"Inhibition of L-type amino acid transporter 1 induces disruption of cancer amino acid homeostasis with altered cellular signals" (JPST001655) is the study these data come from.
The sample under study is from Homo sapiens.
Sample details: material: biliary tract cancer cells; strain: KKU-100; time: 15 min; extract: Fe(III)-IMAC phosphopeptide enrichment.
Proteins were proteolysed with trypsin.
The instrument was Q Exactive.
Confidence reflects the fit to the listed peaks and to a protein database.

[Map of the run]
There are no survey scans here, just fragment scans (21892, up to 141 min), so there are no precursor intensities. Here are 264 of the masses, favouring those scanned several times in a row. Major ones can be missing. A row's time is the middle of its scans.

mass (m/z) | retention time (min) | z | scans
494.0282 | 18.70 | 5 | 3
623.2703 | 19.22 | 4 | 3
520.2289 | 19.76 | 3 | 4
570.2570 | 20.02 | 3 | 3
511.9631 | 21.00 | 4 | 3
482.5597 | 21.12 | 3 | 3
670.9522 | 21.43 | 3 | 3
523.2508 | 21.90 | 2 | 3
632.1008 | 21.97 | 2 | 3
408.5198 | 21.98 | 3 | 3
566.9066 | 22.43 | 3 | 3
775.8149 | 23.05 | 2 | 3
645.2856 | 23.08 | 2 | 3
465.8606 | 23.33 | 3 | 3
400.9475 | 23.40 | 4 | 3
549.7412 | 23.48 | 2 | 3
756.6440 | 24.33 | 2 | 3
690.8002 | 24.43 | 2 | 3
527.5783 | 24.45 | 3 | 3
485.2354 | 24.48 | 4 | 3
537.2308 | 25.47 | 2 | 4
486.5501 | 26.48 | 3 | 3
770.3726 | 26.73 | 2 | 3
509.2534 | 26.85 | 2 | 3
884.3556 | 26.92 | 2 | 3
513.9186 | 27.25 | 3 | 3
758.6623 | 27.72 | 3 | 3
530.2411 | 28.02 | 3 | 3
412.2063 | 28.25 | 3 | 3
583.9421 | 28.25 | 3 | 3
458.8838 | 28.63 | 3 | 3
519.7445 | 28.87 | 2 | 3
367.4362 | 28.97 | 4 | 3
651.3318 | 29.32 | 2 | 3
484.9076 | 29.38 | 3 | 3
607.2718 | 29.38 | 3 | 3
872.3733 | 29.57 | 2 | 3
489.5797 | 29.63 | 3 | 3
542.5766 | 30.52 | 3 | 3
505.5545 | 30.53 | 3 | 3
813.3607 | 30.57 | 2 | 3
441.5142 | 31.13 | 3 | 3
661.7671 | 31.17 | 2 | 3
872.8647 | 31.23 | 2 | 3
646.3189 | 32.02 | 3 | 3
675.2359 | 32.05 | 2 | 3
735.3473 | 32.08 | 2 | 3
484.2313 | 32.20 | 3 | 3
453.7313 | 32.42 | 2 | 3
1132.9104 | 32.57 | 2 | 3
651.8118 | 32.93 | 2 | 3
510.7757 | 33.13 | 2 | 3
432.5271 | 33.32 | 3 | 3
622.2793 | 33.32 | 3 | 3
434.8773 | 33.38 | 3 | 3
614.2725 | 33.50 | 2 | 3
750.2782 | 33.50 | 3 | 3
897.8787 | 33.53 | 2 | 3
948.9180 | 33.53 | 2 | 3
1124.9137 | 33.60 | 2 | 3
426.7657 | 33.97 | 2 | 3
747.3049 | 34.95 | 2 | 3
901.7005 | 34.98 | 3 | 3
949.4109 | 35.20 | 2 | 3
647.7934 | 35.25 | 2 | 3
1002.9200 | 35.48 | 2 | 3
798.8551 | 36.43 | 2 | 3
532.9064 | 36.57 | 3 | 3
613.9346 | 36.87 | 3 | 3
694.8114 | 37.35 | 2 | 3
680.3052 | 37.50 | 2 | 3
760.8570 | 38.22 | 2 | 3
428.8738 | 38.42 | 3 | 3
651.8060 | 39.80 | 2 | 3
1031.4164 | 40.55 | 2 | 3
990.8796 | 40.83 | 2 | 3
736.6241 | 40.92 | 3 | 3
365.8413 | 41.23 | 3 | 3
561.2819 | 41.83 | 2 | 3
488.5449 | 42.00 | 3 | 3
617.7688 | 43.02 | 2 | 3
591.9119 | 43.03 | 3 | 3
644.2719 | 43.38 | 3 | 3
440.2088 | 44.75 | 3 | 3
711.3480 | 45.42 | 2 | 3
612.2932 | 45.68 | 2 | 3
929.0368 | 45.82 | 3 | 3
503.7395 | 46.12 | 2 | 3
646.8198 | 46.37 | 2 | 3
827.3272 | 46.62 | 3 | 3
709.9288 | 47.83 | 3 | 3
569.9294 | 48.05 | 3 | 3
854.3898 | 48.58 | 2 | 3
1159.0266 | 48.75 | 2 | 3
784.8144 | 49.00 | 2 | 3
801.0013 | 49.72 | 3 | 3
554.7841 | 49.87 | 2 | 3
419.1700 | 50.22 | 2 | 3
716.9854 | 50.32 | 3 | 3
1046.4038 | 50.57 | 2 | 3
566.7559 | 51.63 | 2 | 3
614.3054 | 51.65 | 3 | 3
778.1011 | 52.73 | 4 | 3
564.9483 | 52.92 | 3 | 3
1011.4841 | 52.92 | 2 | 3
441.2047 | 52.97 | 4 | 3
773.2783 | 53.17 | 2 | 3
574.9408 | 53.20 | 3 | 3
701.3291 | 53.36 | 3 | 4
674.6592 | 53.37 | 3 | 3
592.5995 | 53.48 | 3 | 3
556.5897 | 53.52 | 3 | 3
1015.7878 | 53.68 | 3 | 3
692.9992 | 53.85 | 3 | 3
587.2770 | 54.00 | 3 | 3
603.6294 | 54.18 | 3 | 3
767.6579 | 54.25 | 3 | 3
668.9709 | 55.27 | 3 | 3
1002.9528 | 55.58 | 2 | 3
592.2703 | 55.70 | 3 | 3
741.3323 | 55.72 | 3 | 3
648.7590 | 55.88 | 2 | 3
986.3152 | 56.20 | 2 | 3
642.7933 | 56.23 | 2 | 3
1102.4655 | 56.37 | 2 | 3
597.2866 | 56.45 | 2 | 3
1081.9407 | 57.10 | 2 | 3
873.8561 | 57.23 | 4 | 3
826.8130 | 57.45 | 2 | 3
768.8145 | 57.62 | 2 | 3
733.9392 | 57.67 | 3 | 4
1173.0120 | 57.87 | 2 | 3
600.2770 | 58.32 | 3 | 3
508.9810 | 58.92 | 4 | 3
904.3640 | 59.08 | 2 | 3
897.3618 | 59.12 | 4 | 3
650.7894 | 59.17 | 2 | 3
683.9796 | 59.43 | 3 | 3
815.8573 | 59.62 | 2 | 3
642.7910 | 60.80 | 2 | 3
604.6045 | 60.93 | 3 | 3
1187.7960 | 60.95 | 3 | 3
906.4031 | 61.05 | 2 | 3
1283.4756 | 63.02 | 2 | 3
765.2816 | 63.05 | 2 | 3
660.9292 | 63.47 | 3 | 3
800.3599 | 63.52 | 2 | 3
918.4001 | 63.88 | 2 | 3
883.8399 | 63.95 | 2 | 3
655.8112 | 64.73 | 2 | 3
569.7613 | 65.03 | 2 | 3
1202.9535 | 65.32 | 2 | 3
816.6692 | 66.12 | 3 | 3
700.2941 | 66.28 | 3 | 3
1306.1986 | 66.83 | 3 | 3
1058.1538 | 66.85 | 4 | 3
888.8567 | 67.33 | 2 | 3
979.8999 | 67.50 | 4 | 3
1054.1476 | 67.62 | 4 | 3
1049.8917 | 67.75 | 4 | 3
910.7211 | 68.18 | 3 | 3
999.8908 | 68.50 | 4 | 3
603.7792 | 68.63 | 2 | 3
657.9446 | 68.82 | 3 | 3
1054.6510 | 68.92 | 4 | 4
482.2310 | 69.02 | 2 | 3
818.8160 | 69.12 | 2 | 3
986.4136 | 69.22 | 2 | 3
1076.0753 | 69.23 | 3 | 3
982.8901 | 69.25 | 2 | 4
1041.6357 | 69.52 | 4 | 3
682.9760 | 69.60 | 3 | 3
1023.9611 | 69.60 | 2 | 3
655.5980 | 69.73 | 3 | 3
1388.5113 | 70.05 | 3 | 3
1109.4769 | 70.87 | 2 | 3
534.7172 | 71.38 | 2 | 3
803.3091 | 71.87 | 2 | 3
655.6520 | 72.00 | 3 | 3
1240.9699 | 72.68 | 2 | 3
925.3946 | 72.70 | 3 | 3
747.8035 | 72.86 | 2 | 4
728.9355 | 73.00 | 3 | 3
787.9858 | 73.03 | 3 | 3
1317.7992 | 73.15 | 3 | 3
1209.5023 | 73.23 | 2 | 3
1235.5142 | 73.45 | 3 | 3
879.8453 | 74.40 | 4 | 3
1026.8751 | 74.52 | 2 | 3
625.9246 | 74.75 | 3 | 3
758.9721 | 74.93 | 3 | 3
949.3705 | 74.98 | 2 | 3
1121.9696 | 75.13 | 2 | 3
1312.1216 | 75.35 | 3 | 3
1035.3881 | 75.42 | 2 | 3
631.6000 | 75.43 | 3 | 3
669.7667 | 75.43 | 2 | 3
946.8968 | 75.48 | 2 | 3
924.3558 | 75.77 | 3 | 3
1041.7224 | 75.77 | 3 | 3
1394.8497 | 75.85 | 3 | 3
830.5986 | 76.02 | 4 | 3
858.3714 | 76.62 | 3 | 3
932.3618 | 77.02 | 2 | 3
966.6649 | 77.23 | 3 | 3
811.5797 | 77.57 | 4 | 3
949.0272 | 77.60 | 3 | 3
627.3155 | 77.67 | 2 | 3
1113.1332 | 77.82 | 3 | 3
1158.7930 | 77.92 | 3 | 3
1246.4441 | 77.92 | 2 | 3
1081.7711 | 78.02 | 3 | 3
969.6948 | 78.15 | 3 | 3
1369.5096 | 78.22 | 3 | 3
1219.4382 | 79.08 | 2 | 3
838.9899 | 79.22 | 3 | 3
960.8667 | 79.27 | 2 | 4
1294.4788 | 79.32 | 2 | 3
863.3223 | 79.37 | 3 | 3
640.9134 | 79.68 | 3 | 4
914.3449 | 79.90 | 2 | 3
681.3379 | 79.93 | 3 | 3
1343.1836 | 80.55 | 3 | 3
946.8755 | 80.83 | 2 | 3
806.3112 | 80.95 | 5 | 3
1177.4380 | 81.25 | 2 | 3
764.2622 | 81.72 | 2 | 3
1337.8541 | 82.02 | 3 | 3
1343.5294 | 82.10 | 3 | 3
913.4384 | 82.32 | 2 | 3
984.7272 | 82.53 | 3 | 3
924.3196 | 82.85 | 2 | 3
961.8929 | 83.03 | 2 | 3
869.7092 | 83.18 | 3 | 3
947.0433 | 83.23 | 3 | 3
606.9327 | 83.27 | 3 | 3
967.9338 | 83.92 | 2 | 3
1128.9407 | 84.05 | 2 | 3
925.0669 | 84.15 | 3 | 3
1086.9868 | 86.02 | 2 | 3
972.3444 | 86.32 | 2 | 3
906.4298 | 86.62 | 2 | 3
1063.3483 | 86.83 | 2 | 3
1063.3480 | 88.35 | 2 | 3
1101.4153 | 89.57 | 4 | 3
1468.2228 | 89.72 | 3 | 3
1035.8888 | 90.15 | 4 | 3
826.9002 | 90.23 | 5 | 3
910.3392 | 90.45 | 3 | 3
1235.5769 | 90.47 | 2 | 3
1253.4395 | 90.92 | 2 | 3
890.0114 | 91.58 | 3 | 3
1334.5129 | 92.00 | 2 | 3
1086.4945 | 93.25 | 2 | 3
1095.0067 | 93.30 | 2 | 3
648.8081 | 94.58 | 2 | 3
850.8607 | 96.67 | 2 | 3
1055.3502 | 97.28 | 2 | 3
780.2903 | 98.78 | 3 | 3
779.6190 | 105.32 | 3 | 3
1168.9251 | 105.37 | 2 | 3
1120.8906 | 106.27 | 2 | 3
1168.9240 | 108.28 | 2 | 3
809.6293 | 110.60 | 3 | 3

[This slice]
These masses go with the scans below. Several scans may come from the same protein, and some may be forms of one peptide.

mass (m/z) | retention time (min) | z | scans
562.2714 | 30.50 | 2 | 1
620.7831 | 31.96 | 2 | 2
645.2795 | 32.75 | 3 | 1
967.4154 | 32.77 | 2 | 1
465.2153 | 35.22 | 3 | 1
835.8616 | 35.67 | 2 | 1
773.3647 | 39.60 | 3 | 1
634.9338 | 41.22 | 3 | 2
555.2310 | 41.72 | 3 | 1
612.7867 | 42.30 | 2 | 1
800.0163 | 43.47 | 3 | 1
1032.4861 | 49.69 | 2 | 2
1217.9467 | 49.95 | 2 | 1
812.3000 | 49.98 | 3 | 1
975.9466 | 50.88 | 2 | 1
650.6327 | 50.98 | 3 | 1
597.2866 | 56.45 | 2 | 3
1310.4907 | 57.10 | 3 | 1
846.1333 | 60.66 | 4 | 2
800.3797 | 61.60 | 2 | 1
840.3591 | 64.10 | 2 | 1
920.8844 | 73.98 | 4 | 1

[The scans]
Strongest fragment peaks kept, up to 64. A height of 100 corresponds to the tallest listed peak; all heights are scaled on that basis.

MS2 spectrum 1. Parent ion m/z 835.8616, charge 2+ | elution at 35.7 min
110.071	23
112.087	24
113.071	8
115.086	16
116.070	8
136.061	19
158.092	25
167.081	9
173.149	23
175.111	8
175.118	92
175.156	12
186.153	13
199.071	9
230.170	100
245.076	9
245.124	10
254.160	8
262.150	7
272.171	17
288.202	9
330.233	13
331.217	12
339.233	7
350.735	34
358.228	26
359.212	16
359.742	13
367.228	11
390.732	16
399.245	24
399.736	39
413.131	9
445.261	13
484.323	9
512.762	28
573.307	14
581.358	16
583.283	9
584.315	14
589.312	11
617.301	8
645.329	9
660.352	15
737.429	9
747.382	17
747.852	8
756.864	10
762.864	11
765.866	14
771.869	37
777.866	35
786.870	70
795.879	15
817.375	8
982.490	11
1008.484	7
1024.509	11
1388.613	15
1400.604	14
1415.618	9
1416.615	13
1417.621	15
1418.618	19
Identified fragments:
m/z 175.118: y1 +R
m/z 262.150: y2 +S
m/z 583.283: y5 +FSS
m/z 358.228: b1 +(tmt)-Q
m/z 445.261: b2 +S
m/z 589.312: b4 +SG
m/z 660.352: b5 +A
m/z 747.382: b6 +S
m/z 158.092: y1-NH3
m/z 245.124: y2-NH3
m/z 330.233: a1
m/z 786.870: p-H3PO4++
m/z 112.087: imm. R-NH3
m/z 230.170: cleaved tag
Top hit: (tmt)-QSSGASSSS(ph)FSSSR, 0.35; else (tmt)-QSSGASSS(ph)SFSSSR, 0.30; else (tmt)-QSSGASS(ph)SSFSSSR, 0.20; else (tmt)-QSSGASSSSFS(ph)SSR, 0.05

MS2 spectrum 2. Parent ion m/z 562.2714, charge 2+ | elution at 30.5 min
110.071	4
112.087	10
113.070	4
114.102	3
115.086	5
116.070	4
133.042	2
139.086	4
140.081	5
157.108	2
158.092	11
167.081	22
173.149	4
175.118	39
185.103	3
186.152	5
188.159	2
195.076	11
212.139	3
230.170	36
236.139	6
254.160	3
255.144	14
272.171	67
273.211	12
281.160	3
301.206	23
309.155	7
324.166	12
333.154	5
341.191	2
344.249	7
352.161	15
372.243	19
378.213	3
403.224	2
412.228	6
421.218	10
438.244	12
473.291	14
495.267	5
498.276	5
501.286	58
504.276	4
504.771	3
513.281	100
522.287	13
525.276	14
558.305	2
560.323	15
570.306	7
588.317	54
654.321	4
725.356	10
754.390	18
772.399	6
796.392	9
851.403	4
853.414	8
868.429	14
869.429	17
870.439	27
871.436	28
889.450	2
Identified fragments:
m/z 175.118: y1 +R
m/z 272.171: y2 +P
m/z 301.206: b1 +(tmt)-A
m/z 372.243: b2 +A
m/z 501.286: b3 +E
m/z 588.317: b4 +S
m/z 157.108: y1-H2O
m/z 158.092: y1-NH3
m/z 254.160: y2-H2O
m/z 255.144: y2-NH3
m/z 341.191: y3-H3PO4
m/z 438.244: y4-H3PO4
m/z 525.276: y5-H3PO4
m/z 654.321: y6-H3PO4
m/z 725.356: y7-H3PO4
m/z 570.306: b4-H2O
m/z 754.390: b6-H3PO4
m/z 273.211: a1
m/z 344.249: a2
m/z 473.291: a3
m/z 560.323: a4
m/z 513.281: p-H3PO4++
m/z 112.087: imm. R-NH3
m/z 230.170: cleaved tag
Top hit: (tmt)-AAESPS(ph)PR, 0.99

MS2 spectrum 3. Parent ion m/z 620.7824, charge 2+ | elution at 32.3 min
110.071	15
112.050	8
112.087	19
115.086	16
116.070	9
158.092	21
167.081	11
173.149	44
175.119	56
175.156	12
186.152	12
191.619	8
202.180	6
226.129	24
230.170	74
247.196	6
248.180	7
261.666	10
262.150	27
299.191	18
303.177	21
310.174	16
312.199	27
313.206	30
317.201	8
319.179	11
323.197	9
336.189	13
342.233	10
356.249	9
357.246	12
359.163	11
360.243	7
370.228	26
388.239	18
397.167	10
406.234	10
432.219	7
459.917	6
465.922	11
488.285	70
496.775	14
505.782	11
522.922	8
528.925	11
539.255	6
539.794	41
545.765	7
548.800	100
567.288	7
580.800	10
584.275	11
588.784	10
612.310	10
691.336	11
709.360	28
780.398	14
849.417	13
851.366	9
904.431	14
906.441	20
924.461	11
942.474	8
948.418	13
Identified fragments:
m/z 175.119: y1 +R
m/z 303.177: y3 +GA
m/z 432.219: y4 +E
m/z 397.167: b1 +(tmt)-S(ph)
m/z 158.092: y1-NH3
m/z 612.310: y6-CH4SO
m/z 709.360: y7-CH4SO
m/z 780.398: y8-CH4SO
m/z 370.228: b2-H3PO4
m/z 588.784: p-CH4SO++
m/z 112.087: imm. R-NH3
m/z 230.170: cleaved tag
Top hit: (tmt)-S(ph)APPM(ox)EGAR, 0.90

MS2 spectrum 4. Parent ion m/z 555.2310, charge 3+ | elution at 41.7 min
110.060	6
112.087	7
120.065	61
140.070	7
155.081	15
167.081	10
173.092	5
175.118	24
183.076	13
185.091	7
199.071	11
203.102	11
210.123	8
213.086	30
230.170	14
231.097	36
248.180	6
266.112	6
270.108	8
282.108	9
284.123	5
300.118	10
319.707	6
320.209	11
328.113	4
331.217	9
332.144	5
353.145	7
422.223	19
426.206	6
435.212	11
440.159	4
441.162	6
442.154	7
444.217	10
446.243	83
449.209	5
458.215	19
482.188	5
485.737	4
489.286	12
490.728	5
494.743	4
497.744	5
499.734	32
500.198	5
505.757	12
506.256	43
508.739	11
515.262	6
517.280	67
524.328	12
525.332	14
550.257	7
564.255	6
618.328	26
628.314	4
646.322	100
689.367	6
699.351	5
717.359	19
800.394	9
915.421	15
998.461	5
Identified fragments:
m/z 120.065: y1 +T
m/z 331.217: b1 +(tmt)-T
m/z 446.243: b2 +D
m/z 517.280: b3 +A
m/z 646.322: b4 +E
m/z 717.359: b5 +A
m/z 231.097: y2-H2O
m/z 332.144: y3-H2O
m/z 628.314: b4-H2O
m/z 699.351: b5-H2O
m/z 800.394: b6-H3PO4
m/z 915.421: b7-H3PO4
m/z 489.286: a3
m/z 618.328: a4
m/z 689.367: a5
m/z 155.081: int AT-H2O
m/z 173.092: int AT
m/z 230.170: cleaved tag
Top hit: (tmt)-TDAEAT(ph)DTEATET, 0.98

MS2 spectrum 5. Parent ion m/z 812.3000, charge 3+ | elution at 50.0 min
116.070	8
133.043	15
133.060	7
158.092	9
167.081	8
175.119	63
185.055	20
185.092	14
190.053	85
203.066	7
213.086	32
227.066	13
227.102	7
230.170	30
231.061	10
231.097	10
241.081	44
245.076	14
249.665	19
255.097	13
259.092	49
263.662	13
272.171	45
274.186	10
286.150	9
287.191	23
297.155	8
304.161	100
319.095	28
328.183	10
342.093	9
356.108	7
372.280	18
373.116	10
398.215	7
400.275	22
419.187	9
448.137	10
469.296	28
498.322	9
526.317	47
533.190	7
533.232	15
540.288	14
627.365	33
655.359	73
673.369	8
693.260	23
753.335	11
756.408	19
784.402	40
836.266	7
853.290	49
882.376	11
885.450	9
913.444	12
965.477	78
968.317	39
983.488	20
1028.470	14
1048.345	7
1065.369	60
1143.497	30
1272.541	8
Identified fragments:
m/z 175.119: y1 +R
m/z 304.161: y2 +E
m/z 419.187: y3 +D
m/z 533.232: y4 +N
m/z 693.260: y5 +C(cam)
m/z 853.290: y6 +C(cam)
m/z 968.317: y7 +D
m/z 1065.369: y8 +P
m/z 533.190: y8++
m/z 287.191: b1 +(tmt)-G
m/z 400.275: b2 +L
m/z 753.335: b5 +S(ph)GE
m/z 882.376: b6 +E
m/z 158.092: y1-NH3
m/z 286.150: y2-H2O
m/z 836.266: y6-NH3
m/z 1048.345: y8-NH3
m/z 469.296: b3-H3PO4
m/z 526.317: b4-H3PO4
m/z 655.359: b5-H3PO4
m/z 784.402: b6-H3PO4
m/z 913.444: b7-H3PO4
m/z 1028.470: b8-H3PO4
m/z 1143.497: b9-H3PO4
m/z 1272.541: b10-H3PO4
m/z 372.280: a2
m/z 185.092: int PD-CO
m/z 203.066: int DD-CO
m/z 213.086: int PD
m/z 227.066: int ED-H2O
m/z 227.102: int EP
m/z 231.061: int DD
m/z 231.097: int EE-CO
m/z 241.081: int EE-H2O
m/z 245.076: int ED
m/z 259.092: int EE
m/z 373.116: int PDC(cam)
m/z 133.043: imm. C(cam)
m/z 230.170: cleaved tag
Top hit: (tmt)-GLS(ph)GEEEDDEPDC(cam)C(cam)NDER, 0.99

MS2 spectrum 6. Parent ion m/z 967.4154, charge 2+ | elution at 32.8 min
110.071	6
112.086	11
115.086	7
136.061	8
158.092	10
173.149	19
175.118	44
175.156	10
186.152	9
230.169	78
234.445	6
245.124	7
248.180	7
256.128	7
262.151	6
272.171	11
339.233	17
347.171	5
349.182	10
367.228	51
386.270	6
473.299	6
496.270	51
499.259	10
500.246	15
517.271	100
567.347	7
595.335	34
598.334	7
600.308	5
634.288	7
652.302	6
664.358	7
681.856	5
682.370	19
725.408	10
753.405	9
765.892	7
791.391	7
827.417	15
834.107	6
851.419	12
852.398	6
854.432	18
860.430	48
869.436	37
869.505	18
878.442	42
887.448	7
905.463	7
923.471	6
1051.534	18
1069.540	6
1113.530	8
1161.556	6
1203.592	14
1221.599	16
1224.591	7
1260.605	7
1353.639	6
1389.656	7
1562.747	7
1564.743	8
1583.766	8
Identified fragments:
m/z 175.118: y1 +R
m/z 262.151: y2 +S
m/z 349.182: y3 +S
m/z 517.271: y5 +PA
m/z 367.228: b1 +(tmt)-H
m/z 496.270: b2 +E
m/z 595.335: b3 +V
m/z 682.370: b4 +S
m/z 753.405: b5 +A
m/z 1069.540: b8 +STQ
m/z 158.092: y1-NH3
m/z 245.124: y2-NH3
m/z 499.259: y5-H2O
m/z 500.246: y5-NH3
m/z 600.308: y6-H3PO4
m/z 664.358: b4-H2O
m/z 923.471: b7-H2O
m/z 1051.534: b8-H2O
m/z 339.233: a1
m/z 567.347: a3
m/z 725.408: a5
m/z 256.128: int PAS
m/z 110.071: imm. H
m/z 112.086: imm. R-NH3
m/z 230.169: cleaved tag
Top hit: (tmt)-HEVSASTQS(ph)T(ph)PASSR, 0.65; else (tmt)-HEVSAST(ph)QST(ph)PASSR, 0.20; else (tmt)-HEVSAS(ph)TQST(ph)PASSR, 0.15

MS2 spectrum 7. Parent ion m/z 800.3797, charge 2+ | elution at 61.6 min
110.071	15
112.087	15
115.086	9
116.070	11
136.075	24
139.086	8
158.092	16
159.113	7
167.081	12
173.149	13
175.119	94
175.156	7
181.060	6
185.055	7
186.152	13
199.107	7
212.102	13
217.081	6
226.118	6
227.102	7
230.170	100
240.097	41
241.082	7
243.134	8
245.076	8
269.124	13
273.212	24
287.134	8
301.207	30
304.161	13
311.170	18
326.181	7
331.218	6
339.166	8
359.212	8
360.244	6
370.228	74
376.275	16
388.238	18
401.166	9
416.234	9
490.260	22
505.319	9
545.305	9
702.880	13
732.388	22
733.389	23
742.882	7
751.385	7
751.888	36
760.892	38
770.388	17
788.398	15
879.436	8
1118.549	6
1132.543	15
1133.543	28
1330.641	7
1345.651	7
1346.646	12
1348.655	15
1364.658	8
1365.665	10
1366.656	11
Identified fragments:
m/z 175.119: y1 +R
m/z 304.161: y2 +E
m/z 490.260: y4 +SV
m/z 732.388: y6 +IE
m/z 1132.543: y10
m/z 301.207: b1 +(tmt)-A
m/z 158.092: y1-NH3
m/z 287.134: y2-NH3
m/z 370.228: b2-H3PO4
m/z 770.388: b6-H3PO4
m/z 273.212: a1
m/z 751.385: p-H3PO4++
m/z 401.166: int PTSD
m/z 112.087: imm. R-NH3
m/z 230.170: cleaved tag
Top hit: (tmt)-AS(ph)PTSDIESVER, 0.90

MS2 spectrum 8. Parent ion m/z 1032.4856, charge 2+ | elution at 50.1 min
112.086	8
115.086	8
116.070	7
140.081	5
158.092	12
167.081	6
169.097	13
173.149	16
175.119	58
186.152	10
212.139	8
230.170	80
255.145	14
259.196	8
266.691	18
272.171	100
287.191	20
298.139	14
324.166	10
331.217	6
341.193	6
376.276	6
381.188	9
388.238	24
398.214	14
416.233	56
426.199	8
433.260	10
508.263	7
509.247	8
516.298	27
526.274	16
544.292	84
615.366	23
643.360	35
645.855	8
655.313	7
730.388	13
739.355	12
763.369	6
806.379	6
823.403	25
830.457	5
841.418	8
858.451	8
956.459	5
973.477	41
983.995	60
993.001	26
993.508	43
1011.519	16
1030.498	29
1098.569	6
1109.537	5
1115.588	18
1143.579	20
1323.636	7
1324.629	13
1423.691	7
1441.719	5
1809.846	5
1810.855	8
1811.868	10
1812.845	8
Identified fragments:
m/z 175.119: y1 +R
m/z 272.171: y2 +P
m/z 287.191: b1 +(tmt)-G
m/z 416.233: b2 +E
m/z 544.292: b3 +Q
m/z 643.360: b4 +V
m/z 730.388: b5 +S
m/z 858.451: b6 +Q
m/z 158.092: y1-NH3
m/z 255.145: y2-NH3
m/z 341.193: y3-H3PO4
m/z 398.214: y4-H3PO4
m/z 655.313: y6-H3PO4
m/z 823.403: y8-H3PO4
m/z 993.508: y10-H3PO4
m/z 841.418: b6-NH3
m/z 259.196: a1
m/z 388.238: a2
m/z 516.298: a3
m/z 615.366: a4
m/z 830.457: a6
m/z 169.097: int PA
m/z 298.139: int PAE
m/z 426.199: int PAEQ
m/z 112.086: imm. R-NH3
m/z 230.170: cleaved tag
Top hit: (tmt)-GEQVSQNGLPAEQGS(ph)PR at M+1, 0.80

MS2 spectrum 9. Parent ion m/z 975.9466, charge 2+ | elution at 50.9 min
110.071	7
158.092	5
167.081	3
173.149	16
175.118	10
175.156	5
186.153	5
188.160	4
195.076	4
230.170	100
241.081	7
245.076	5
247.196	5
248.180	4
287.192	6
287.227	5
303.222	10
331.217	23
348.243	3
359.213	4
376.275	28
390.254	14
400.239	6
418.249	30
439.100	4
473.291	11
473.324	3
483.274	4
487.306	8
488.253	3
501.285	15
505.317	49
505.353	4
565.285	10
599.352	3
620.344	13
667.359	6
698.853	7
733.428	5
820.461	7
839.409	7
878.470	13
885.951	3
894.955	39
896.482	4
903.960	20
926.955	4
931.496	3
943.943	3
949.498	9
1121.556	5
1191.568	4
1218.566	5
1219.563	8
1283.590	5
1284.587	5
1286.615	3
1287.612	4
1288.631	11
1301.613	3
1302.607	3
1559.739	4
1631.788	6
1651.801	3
Identified fragments:
m/z 376.275: y1 +K(tmt)
m/z 505.317: y2 +E
m/z 620.344: y3 +D
m/z 733.428: y4 +I
m/z 820.461: y5 +S
m/z 949.498: y6 +E
m/z 1121.556: y8 +GD
m/z 331.217: b1 +(tmt)-T
m/z 418.249: b2 +S
m/z 565.285: b3 +M(ox)
m/z 487.306: y2-H2O
m/z 931.496: y6-H2O
m/z 1287.612: y10-H3PO4
m/z 400.239: b2-H2O
m/z 501.285: b3-CH4SO
m/z 303.222: a1
m/z 390.254: a2
m/z 230.170: cleaved tag
Top hit: (tmt)-TSM(ox)PS(ph)GDESIDEK(tmt) at M+1, 0.99

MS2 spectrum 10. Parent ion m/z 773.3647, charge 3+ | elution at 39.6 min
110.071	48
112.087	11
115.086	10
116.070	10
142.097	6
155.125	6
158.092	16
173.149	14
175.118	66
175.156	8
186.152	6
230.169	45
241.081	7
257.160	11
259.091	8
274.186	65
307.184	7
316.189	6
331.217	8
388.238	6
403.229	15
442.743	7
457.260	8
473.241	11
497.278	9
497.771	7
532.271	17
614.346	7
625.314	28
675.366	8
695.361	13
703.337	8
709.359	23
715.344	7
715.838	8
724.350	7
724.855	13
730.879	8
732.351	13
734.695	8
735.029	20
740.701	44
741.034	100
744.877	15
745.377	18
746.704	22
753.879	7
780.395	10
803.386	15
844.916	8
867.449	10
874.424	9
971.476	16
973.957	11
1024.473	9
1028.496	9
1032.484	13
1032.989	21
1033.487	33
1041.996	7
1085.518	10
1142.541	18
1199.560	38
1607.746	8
Identified fragments:
m/z 175.118: y1 +R
m/z 274.186: y2 +V
m/z 403.229: y3 +E
m/z 532.271: y4 +E
m/z 732.351: y6 +AE
m/z 803.386: y7 +A
m/z 874.424: y8 +A
m/z 971.476: y9 +P
m/z 1028.496: y10 +G
m/z 1085.518: y11 +G
m/z 1142.541: y12 +G
m/z 1199.560: y13 +G
m/z 1607.746: y17
m/z 331.217: b1 +(tmt)-T
m/z 388.238: b2 +G
m/z 158.092: y1-NH3
m/z 257.160: y2-NH3
m/z 457.260: b3-H3PO4
m/z 307.184: b4-H3PO4++
m/z 442.743: b7-H3PO4++
m/z 625.314: b12-H3PO4++
m/z 709.359: b14-H3PO4++
m/z 744.877: b15-H3PO4++
m/z 780.395: b16-H3PO4++
m/z 844.916: b17-H3PO4++
m/z 973.957: b19-H3PO4++
m/z 740.701: p-H3PO4+++
m/z 241.081: int EE-H2O
m/z 259.091: int EE
m/z 110.071: imm. H
m/z 112.087: imm. R-NH3
m/z 230.169: cleaved tag
m/z 741.034: p-H3PO4+++ iso1
m/z 745.377: b15-H3PO4++ iso1
Top hit: (tmt)-TGS(ph)RPSSHGGGGPAAAEEEVR, 0.45; else (tmt)-TGSRPS(ph)SHGGGGPAAAEEEVR, 0.25; else (tmt)-TGSRPSS(ph)HGGGGPAAAEEEVR, 0.25

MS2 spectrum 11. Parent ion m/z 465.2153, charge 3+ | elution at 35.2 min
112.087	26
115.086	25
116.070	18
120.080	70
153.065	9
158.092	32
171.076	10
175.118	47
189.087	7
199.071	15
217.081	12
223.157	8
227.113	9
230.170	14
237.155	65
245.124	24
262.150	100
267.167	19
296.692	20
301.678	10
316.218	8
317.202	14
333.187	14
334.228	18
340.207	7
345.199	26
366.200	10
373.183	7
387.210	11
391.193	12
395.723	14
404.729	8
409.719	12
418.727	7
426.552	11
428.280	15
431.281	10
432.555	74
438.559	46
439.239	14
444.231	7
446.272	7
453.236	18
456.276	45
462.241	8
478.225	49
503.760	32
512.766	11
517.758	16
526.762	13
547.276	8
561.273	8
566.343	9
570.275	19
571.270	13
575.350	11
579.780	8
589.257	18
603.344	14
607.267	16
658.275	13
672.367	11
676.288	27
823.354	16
Identified fragments:
m/z 175.118: y1 +R
m/z 262.150: y2 +S
m/z 391.193: y3 +E
m/z 478.225: y4 +S
m/z 607.267: y5 +E
m/z 317.202: b1 +(tmt)-S
m/z 237.155: b2++ +R
m/z 158.092: y1-NH3
m/z 245.124: y2-NH3
m/z 373.183: y3-H2O
m/z 589.257: y5-H2O
m/z 676.288: y6-H3PO4
m/z 823.354: y7-H3PO4
m/z 456.276: b2-NH3
m/z 603.344: b3-NH3
m/z 345.199: b4-H3PO4++
m/z 409.719: b5-H3PO4++
m/z 453.236: b6-H3PO4++
m/z 517.758: b7-H3PO4++
m/z 561.273: b8-H3PO4++
m/z 432.555: p-H3PO4+++
m/z 189.087: int ES-CO
m/z 199.071: int ES-H2O
m/z 217.081: int ES
m/z 112.087: imm. R-NH3
m/z 120.080: imm. F
m/z 230.170: cleaved tag
Top hit: (tmt)-SRFS(ph)ESESR, 0.99

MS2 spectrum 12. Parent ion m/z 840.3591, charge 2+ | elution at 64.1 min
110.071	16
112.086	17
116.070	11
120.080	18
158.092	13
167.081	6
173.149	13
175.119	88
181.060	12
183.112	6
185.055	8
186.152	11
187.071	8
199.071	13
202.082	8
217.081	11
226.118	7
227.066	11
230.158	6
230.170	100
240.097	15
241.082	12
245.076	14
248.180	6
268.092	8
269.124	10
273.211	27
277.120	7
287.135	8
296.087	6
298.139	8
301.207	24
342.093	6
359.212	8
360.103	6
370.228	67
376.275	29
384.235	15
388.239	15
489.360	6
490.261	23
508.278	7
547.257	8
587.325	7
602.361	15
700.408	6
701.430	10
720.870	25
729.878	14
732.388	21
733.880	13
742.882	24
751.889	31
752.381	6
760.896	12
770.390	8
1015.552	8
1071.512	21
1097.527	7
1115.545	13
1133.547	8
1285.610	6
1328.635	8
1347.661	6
Identified fragments:
m/z 175.119: y1 +R
m/z 490.261: y4 +SVE
m/z 732.388: y6 +IE
m/z 301.207: b1 +(tmt)-A
m/z 158.092: y1-NH3
m/z 287.135: y2-NH3
m/z 370.228: b2-H3PO4
m/z 547.257: b3-H2O
m/z 273.211: a1
m/z 112.086: imm. R-NH3
m/z 230.170: cleaved tag
Top hit: (tmt)-AS(ph)PTS(ph)DIESVER, 0.35; else (tmt)-AS(ph)PT(ph)SDIESVER, 0.25; else (tmt)-ASPT(ph)S(ph)DIESVER, 0.25

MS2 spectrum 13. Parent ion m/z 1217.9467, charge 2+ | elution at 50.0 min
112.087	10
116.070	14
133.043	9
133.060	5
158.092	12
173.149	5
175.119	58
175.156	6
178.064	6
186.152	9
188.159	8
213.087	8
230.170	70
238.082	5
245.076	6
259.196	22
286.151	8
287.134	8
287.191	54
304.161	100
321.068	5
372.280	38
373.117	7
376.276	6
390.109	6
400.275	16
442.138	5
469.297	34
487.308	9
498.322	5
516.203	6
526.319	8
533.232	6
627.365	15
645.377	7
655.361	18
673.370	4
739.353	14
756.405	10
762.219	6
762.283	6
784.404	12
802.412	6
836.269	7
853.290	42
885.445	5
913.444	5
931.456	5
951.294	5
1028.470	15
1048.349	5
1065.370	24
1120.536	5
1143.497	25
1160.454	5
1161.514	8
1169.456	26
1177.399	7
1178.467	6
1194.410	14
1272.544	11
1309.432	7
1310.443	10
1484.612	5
Same neutral mass as scan 5, in a different charge state and at about the same time. Shared peaks include scan 5's b1, b2, y1, y2, y4, y6 and y8.
Identified fragments:
m/z 175.119: y1 +R
m/z 304.161: y2 +E
m/z 533.232: y4 +ND
m/z 853.290: y6 +C(cam)C(cam)
m/z 1065.370: y8 +PD
m/z 1194.410: y9 +E
m/z 1309.432: y10 +D
m/z 287.191: b1 +(tmt)-G
m/z 400.275: b2 +L
m/z 158.092: y1-NH3
m/z 286.151: y2-H2O
m/z 287.134: y2-NH3
m/z 516.203: y4-NH3
m/z 836.269: y6-NH3
m/z 951.294: y7-NH3
m/z 1048.349: y8-NH3
m/z 469.297: b3-H3PO4
m/z 526.319: b4-H3PO4
m/z 655.361: b5-H3PO4
m/z 784.404: b6-H3PO4
m/z 913.444: b7-H3PO4
m/z 1028.470: b8-H3PO4
m/z 1143.497: b9-H3PO4
m/z 1272.544: b10-H3PO4
m/z 1484.612: b12-H3PO4
m/z 259.196: a1
m/z 372.280: a2
m/z 213.087: int PD
m/z 245.076: int ED
m/z 321.068: int C(cam)C(cam)
m/z 373.117: int PDC(cam)
m/z 390.109: int C(cam)ND
m/z 762.219: int PDC(cam)C(cam)ND
m/z 112.087: imm. R-NH3
m/z 133.043: imm. C(cam)
m/z 230.170: cleaved tag
m/z 1310.443: y10 iso1
Top hit: (tmt)-GLS(ph)GEEEDDEPDC(cam)C(cam)NDER, 0.99

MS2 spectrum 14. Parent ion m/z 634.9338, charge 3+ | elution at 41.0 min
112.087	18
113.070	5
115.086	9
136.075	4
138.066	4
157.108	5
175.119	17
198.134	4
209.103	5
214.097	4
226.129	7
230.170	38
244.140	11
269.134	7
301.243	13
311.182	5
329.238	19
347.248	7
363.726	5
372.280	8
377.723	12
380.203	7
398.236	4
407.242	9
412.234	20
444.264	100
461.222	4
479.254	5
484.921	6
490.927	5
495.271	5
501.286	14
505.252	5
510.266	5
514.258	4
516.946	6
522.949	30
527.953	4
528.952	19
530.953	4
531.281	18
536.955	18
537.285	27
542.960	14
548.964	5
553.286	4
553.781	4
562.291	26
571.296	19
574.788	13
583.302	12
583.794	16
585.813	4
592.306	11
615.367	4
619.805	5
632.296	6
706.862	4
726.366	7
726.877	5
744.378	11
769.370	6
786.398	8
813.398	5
Identified fragments:
m/z 175.119: y1 +R
m/z 329.238: b1 +(tmt)-V
m/z 444.264: b2 +D
m/z 501.286: b3 +G
m/z 377.723: b5++ +PR
m/z 461.222: b6++ +S(ph)
m/z 157.108: y1-H2O
m/z 244.140: y2-H3PO4
m/z 412.234: b6-H3PO4++
m/z 301.243: a1
m/z 311.182: int GPR
m/z 112.087: imm. R-NH3
m/z 136.075: imm. Y
m/z 230.170: cleaved tag
Top hit: (tmt)-VDGPRS(ph)PS(ph)YGRS(ph)R, 0.45; else (tmt)-VDGPRS(ph)PSY(ph)GRS(ph)R, 0.45; else (tmt)-VDGPRS(ph)PS(ph)Y(ph)GRSR, 0.05

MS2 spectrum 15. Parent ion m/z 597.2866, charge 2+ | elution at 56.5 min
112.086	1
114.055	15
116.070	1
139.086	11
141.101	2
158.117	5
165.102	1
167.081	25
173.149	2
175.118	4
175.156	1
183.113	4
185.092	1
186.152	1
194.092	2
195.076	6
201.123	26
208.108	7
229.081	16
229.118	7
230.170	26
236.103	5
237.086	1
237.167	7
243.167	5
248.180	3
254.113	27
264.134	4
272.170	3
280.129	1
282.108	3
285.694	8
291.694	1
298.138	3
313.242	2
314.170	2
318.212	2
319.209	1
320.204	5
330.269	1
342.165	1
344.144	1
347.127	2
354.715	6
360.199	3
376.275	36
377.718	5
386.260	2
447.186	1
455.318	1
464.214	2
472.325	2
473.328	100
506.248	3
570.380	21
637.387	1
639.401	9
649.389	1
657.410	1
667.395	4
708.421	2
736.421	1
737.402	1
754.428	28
Identified fragments:
m/z 376.275: y1 +K(tmt)
m/z 473.328: y2 +P
m/z 570.380: y3 +P
m/z 114.055: b1 +(ac)-A
m/z 229.081: b2 +D
m/z 342.165: b3 +L
m/z 455.318: y2-H2O
m/z 639.401: y4-H3PO4
m/z 320.204: y4-H3PO4++
m/z 754.428: y5-H3PO4
m/z 377.718: y5-H3PO4++
m/z 314.170: a3
m/z 201.123: int DL-CO
m/z 229.118: int DL
m/z 344.144: int DLD
m/z 230.170: cleaved tag
Top hit: (ac)-ADLDS(ph)PPK(tmt), 0.99

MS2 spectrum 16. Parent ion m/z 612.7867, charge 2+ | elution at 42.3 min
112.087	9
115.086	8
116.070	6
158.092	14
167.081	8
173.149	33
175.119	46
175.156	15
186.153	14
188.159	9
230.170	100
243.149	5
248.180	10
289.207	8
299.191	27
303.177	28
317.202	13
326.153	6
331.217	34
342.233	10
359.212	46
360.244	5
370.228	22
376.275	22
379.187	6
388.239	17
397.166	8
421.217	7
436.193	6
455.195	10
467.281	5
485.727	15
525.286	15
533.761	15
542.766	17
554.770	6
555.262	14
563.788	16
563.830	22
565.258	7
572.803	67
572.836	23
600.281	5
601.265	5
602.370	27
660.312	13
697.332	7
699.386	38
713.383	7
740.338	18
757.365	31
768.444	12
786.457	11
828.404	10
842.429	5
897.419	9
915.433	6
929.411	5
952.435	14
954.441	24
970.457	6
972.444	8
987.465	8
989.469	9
Compared with scan 3, the neutral mass is about 15.99 Da lighter. Shared peaks include scan 3's b1, y1 and y3.
Identified fragments:
m/z 175.119: y1 +R
m/z 303.177: y3 +GA
m/z 660.312: y6 +PME
m/z 757.365: y7 +P
m/z 379.187: y7++
m/z 828.404: y8 +A
m/z 397.166: b1 +(tmt)-S(ph)
m/z 565.258: b3 +AP
m/z 158.092: y1-NH3
m/z 740.338: y7-NH3
m/z 370.228: b2-H3PO4
m/z 467.281: b3-H3PO4
m/z 326.153: int PPM
m/z 455.195: int PPME
m/z 112.087: imm. R-NH3
m/z 230.170: cleaved tag
Top hit: (tmt)-S(ph)APPMEGAR, 0.99

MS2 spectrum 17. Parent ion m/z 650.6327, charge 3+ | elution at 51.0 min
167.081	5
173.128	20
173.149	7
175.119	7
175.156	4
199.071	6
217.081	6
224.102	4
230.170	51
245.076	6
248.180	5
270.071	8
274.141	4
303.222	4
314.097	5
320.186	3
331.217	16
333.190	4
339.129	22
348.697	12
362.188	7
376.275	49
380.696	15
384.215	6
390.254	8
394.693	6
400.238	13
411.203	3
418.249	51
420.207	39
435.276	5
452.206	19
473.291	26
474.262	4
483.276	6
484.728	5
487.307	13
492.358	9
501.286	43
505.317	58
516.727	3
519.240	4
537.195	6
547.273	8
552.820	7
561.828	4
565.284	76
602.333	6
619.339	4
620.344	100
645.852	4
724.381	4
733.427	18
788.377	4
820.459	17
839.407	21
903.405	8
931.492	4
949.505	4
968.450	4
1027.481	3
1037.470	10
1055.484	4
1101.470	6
Identified fragments:
m/z 376.275: y1 +K(tmt)
m/z 505.317: y2 +E
m/z 620.344: y3 +D
m/z 733.427: y4 +I
m/z 820.459: y5 +S
m/z 949.505: y6 +E
m/z 331.217: b1 +(tmt)-T
m/z 418.249: b2 +S
m/z 565.284: b3 +M(ox)
m/z 487.307: y2-H2O
m/z 602.333: y3-H2O
m/z 931.492: y6-H2O
m/z 400.238: b2-H2O
m/z 501.286: b3-CH4SO
m/z 547.273: b3-H2O
m/z 788.377: b6-H3PO4
m/z 903.405: b7-H3PO4
m/z 303.222: a1
m/z 390.254: a2
m/z 199.071: int ES-H2O
m/z 217.081: int ES
m/z 245.076: int DE
m/z 230.170: cleaved tag
Top hit: (tmt)-TSM(ox)PS(ph)GDESIDEK(tmt), 0.99

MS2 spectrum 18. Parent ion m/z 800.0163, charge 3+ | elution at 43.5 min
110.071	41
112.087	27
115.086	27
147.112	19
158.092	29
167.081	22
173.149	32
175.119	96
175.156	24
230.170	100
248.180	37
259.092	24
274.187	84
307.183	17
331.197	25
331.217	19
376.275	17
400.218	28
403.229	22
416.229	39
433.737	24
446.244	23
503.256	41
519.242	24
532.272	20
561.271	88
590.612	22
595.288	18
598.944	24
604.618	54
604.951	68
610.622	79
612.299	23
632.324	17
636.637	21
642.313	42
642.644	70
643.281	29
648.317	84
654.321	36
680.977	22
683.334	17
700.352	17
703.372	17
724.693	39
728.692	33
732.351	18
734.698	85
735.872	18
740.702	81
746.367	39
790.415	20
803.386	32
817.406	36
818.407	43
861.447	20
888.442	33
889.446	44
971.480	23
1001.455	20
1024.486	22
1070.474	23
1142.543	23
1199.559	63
Identified fragments:
m/z 175.119: y1 +R
m/z 274.187: y2 +V
m/z 403.229: y3 +E
m/z 532.272: y4 +E
m/z 732.351: y6 +AE
m/z 803.386: y7 +A
m/z 971.480: y9 +PA
m/z 1142.543: y12 +GGG
m/z 1199.559: y13 +G
m/z 331.217: b1 +(tmt)-T
m/z 158.092: y1-NH3
m/z 307.183: b4-H3PO4++
m/z 110.071: imm. H
m/z 112.087: imm. R-NH3
m/z 230.170: cleaved tag
Top hit: (tmt)-TGS(ph)RPSS(ph)HGGGGPAAAEEEVR, 0.55; else (tmt)-TGS(ph)RPS(ph)SHGGGGPAAAEEEVR, 0.35; else (tmt)-TGSRPS(ph)S(ph)HGGGGPAAAEEEVR, 0.05

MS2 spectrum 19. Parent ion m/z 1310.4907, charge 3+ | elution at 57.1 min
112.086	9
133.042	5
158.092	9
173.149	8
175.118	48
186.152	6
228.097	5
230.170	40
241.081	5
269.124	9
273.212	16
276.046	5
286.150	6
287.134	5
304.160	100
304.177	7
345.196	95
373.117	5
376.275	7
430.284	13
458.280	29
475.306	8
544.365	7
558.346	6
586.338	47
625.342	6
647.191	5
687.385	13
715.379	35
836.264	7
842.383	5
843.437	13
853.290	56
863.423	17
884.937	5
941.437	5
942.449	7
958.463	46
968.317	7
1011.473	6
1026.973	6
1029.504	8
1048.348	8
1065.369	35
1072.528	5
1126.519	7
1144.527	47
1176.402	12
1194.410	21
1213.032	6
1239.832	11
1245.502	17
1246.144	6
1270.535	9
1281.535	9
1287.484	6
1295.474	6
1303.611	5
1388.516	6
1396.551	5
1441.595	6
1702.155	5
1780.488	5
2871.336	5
Against scan 13, the neutral mass is about 1494.57 Da heavier. The peaks in common include scan 13's y1, y2, y6, y8 and y9.
Identified fragments:
m/z 175.118: y1 +R
m/z 304.160: y2 +E
m/z 853.290: y6
m/z 968.317: y7 +D
m/z 1065.369: y8 +P
m/z 1194.410: y9 +E
m/z 345.196: b1 +(tmt)-D
m/z 458.280: b2 +L
m/z 586.338: b3 +Q
m/z 715.379: b4 +E
m/z 843.437: b5 +Q
m/z 958.463: b6 +D
m/z 1029.504: b7 +A
m/z 1144.527: b8 +D
m/z 158.092: y1-NH3
m/z 286.150: y2-H2O
m/z 287.134: y2-NH3
m/z 836.264: y6-NH3
m/z 1048.348: y8-NH3
m/z 1176.402: y9-H2O
m/z 941.437: b6-NH3
m/z 1126.519: b8-H2O
m/z 842.383: b14-H3PO4++
m/z 430.284: a2
m/z 558.346: a3
m/z 687.385: a4
m/z 373.117: int PDC(cam)
m/z 647.191: int PDC(cam)C(cam)N
m/z 112.086: imm. R-NH3
m/z 133.042: imm. C(cam)
m/z 230.170: cleaved tag
Top hit: (tmt)-DLQEQDADAGS(ph)ERGLS(ph)GEEEDDEPDC(cam)C(cam)NDER, 0.99

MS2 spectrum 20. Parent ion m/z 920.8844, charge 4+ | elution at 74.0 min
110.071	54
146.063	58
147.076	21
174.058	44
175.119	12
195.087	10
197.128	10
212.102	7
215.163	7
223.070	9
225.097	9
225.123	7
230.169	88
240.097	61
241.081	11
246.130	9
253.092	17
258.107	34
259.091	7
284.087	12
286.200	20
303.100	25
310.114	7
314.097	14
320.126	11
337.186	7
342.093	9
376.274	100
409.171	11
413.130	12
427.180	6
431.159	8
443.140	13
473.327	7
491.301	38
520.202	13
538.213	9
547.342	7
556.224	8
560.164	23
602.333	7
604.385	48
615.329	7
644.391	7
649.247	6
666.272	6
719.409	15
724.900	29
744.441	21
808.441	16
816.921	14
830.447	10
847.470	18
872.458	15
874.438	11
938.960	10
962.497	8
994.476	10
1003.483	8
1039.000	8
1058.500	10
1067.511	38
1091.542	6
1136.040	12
Identified fragments:
m/z 376.274: y1 +K(tmt)
m/z 491.301: y2 +D
m/z 604.385: y3 +L
m/z 719.409: y4 +D
m/z 847.470: y5 +Q
m/z 962.497: y6 +D
m/z 1091.542: y7 +E
m/z 724.900: y8++ +K(tmt)
m/z 174.058: b1 +(ac)-M
m/z 303.100: b2 +E
m/z 431.159: b3 +Q
m/z 830.447: y5-NH3
m/z 816.921: y10-H3PO4++
m/z 874.438: y11-H3PO4++
m/z 938.960: y12-H3PO4++
m/z 1003.483: y13-H3PO4++
m/z 1039.000: y14-H3PO4++
m/z 1067.511: y15-H3PO4++
m/z 1136.040: y16-H3PO4++
m/z 146.063: a1
m/z 195.087: int HG
m/z 225.097: int DH-CO
m/z 240.097: int EQ-H2O
m/z 241.081: int EE-H2O
m/z 253.092: int DH
m/z 258.107: int EQ
m/z 259.091: int EE
m/z 310.114: int DHG
m/z 602.333: int DK(tmt)E
m/z 110.071: imm. H
m/z 230.169: cleaved tag
Top hit: (ac)-MEQLS(ph)DEEIDHGAEEDS(ph)DK(tmt)EDQDLDK(tmt), 0.99

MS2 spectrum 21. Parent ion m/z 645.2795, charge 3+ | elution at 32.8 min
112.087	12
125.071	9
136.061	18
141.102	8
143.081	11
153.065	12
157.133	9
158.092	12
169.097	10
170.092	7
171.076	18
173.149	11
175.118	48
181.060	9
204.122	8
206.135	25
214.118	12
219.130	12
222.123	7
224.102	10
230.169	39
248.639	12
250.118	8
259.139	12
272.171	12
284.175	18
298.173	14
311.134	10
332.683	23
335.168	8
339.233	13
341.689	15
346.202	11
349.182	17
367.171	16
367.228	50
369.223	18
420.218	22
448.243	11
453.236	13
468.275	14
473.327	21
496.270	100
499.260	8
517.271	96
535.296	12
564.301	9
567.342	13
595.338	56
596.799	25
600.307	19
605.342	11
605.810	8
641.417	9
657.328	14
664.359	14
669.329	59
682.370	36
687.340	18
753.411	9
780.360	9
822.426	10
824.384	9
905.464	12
Identified fragments:
m/z 175.118: y1 +R
m/z 349.182: y3 +SS
m/z 420.218: y4 +A
m/z 517.271: y5 +P
m/z 259.139: y5++
m/z 367.228: b1 +(tmt)-H
m/z 496.270: b2 +E
m/z 248.639: b2++
m/z 595.338: b3 +V
m/z 298.173: b3++
m/z 682.370: b4 +S
m/z 341.689: b4++
m/z 753.411: b5 +A
m/z 158.092: y1-NH3
m/z 499.260: y5-H2O
m/z 600.307: y6-H3PO4
m/z 687.340: y7-H3PO4
m/z 664.359: b4-H2O
m/z 332.683: b4-H2O++
m/z 822.426: b6-H3PO4
m/z 339.233: a1
m/z 468.275: a2
m/z 567.342: a3
m/z 141.102: int PA-CO
m/z 169.097: int PA
m/z 112.087: imm. R-NH3
m/z 230.169: cleaved tag
Top hit: (tmt)-HEVSAS(ph)TQST(ph)PASSR, 0.45; else (tmt)-HEVSAST(ph)QST(ph)PASSR, 0.45

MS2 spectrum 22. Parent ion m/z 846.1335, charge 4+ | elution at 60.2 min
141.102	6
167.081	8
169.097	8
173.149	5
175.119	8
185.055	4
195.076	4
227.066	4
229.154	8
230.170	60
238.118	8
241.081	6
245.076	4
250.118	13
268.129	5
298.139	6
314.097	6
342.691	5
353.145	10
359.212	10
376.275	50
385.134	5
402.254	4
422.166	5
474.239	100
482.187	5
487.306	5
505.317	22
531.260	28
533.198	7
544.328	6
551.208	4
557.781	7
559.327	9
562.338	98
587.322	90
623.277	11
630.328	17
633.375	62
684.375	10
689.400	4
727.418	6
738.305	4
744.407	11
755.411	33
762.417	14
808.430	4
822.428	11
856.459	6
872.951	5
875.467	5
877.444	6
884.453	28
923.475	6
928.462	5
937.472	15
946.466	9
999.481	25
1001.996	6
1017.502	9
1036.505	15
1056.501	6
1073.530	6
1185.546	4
Identified fragments: nothing assigned
Top hit: no reliable match

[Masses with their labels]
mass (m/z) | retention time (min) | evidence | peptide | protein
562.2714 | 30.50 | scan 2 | (tmt)-AAESPS(ph)PR | KIAA1671
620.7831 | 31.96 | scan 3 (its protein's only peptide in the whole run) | (tmt)-S(ph)APPM(ox)EGAR | PTOV1 (rests on one peptide)
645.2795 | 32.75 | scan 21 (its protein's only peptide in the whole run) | (tmt)-HEVSAS(ph)TQST(ph)PASSR (site uncertain) | SPTBN1 (rests on one peptide)
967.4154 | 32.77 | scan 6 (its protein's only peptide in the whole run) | (tmt)-HEVSASTQS(ph)T(ph)PASSR (site uncertain) | SPTBN1 (rests on one peptide)
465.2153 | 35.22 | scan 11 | (tmt)-SRFS(ph)ESESR | KIAA1671
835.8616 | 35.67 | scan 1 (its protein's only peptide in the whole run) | (tmt)-QSSGASSSS(ph)FSSSR (site uncertain) | DDX3X (rests on one peptide)
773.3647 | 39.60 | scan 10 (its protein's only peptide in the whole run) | (tmt)-TGS(ph)RPSSHGGGGPAAAEEEVR (site uncertain) | DGAT1 (rests on one peptide)
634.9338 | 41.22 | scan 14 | (tmt)-VDGPRS(ph)PS(ph)YGRS(ph)R (site uncertain) | SRSF1
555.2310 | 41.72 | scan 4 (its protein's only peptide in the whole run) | (tmt)-TDAEAT(ph)DTEATET | MRPS16 (rests on one peptide)
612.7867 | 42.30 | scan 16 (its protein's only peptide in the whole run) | (tmt)-S(ph)APPMEGAR | PTOV1 (rests on one peptide)
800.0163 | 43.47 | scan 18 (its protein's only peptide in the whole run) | (tmt)-TGS(ph)RPSS(ph)HGGGGPAAAEEEVR (site uncertain) | DGAT1 (rests on one peptide)
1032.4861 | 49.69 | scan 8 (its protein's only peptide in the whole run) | (tmt)-GEQVSQNGLPAEQGS(ph)PR at M+1 (uncertain) | SPTBN1, if the peptide is right (rests on one peptide)
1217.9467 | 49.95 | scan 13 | (tmt)-GLS(ph)GEEEDDEPDC(cam)C(cam)NDER | DHX57
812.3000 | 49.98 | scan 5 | (tmt)-GLS(ph)GEEEDDEPDC(cam)C(cam)NDER | DHX57
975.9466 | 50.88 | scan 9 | (tmt)-TSM(ox)PS(ph)GDESIDEK(tmt) at M+1 | ERCC6
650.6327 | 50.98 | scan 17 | (tmt)-TSM(ox)PS(ph)GDESIDEK(tmt) | ERCC6
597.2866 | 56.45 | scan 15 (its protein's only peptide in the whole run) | (ac)-ADLDS(ph)PPK(tmt) | COG4 (rests on one peptide)
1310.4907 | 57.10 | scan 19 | (tmt)-DLQEQDADAGS(ph)ERGLS(ph)GEEEDDEPDC(cam)C(cam)NDER | DHX57
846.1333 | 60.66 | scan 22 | unassigned | -
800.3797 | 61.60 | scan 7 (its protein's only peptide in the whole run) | (tmt)-AS(ph)PTSDIESVER | DCAF5 (rests on one peptide)
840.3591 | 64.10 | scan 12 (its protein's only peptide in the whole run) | (tmt)-AS(ph)PTS(ph)DIESVER (site uncertain) | DCAF5 (rests on one peptide)
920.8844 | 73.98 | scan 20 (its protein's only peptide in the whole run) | (ac)-MEQLS(ph)DEEIDHGAEEDS(ph)DK(tmt)EDQDLDK(tmt) | RAPH1 (rests on one peptide)

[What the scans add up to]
- Scans 2 and 11: 2 peptides of Uncharacterized protein KIAA1671 (KIAA1671, Q9BY89). These scans cover residues 399-406 and 1666-1674 of its 1806 residues.
- Scans 5, 13 and 19: 2 peptides of Putative ATP-dependent RNA helicase DHX57 (DHX57, Q6P158). These scans cover residues 117-147 of its 1386 residues.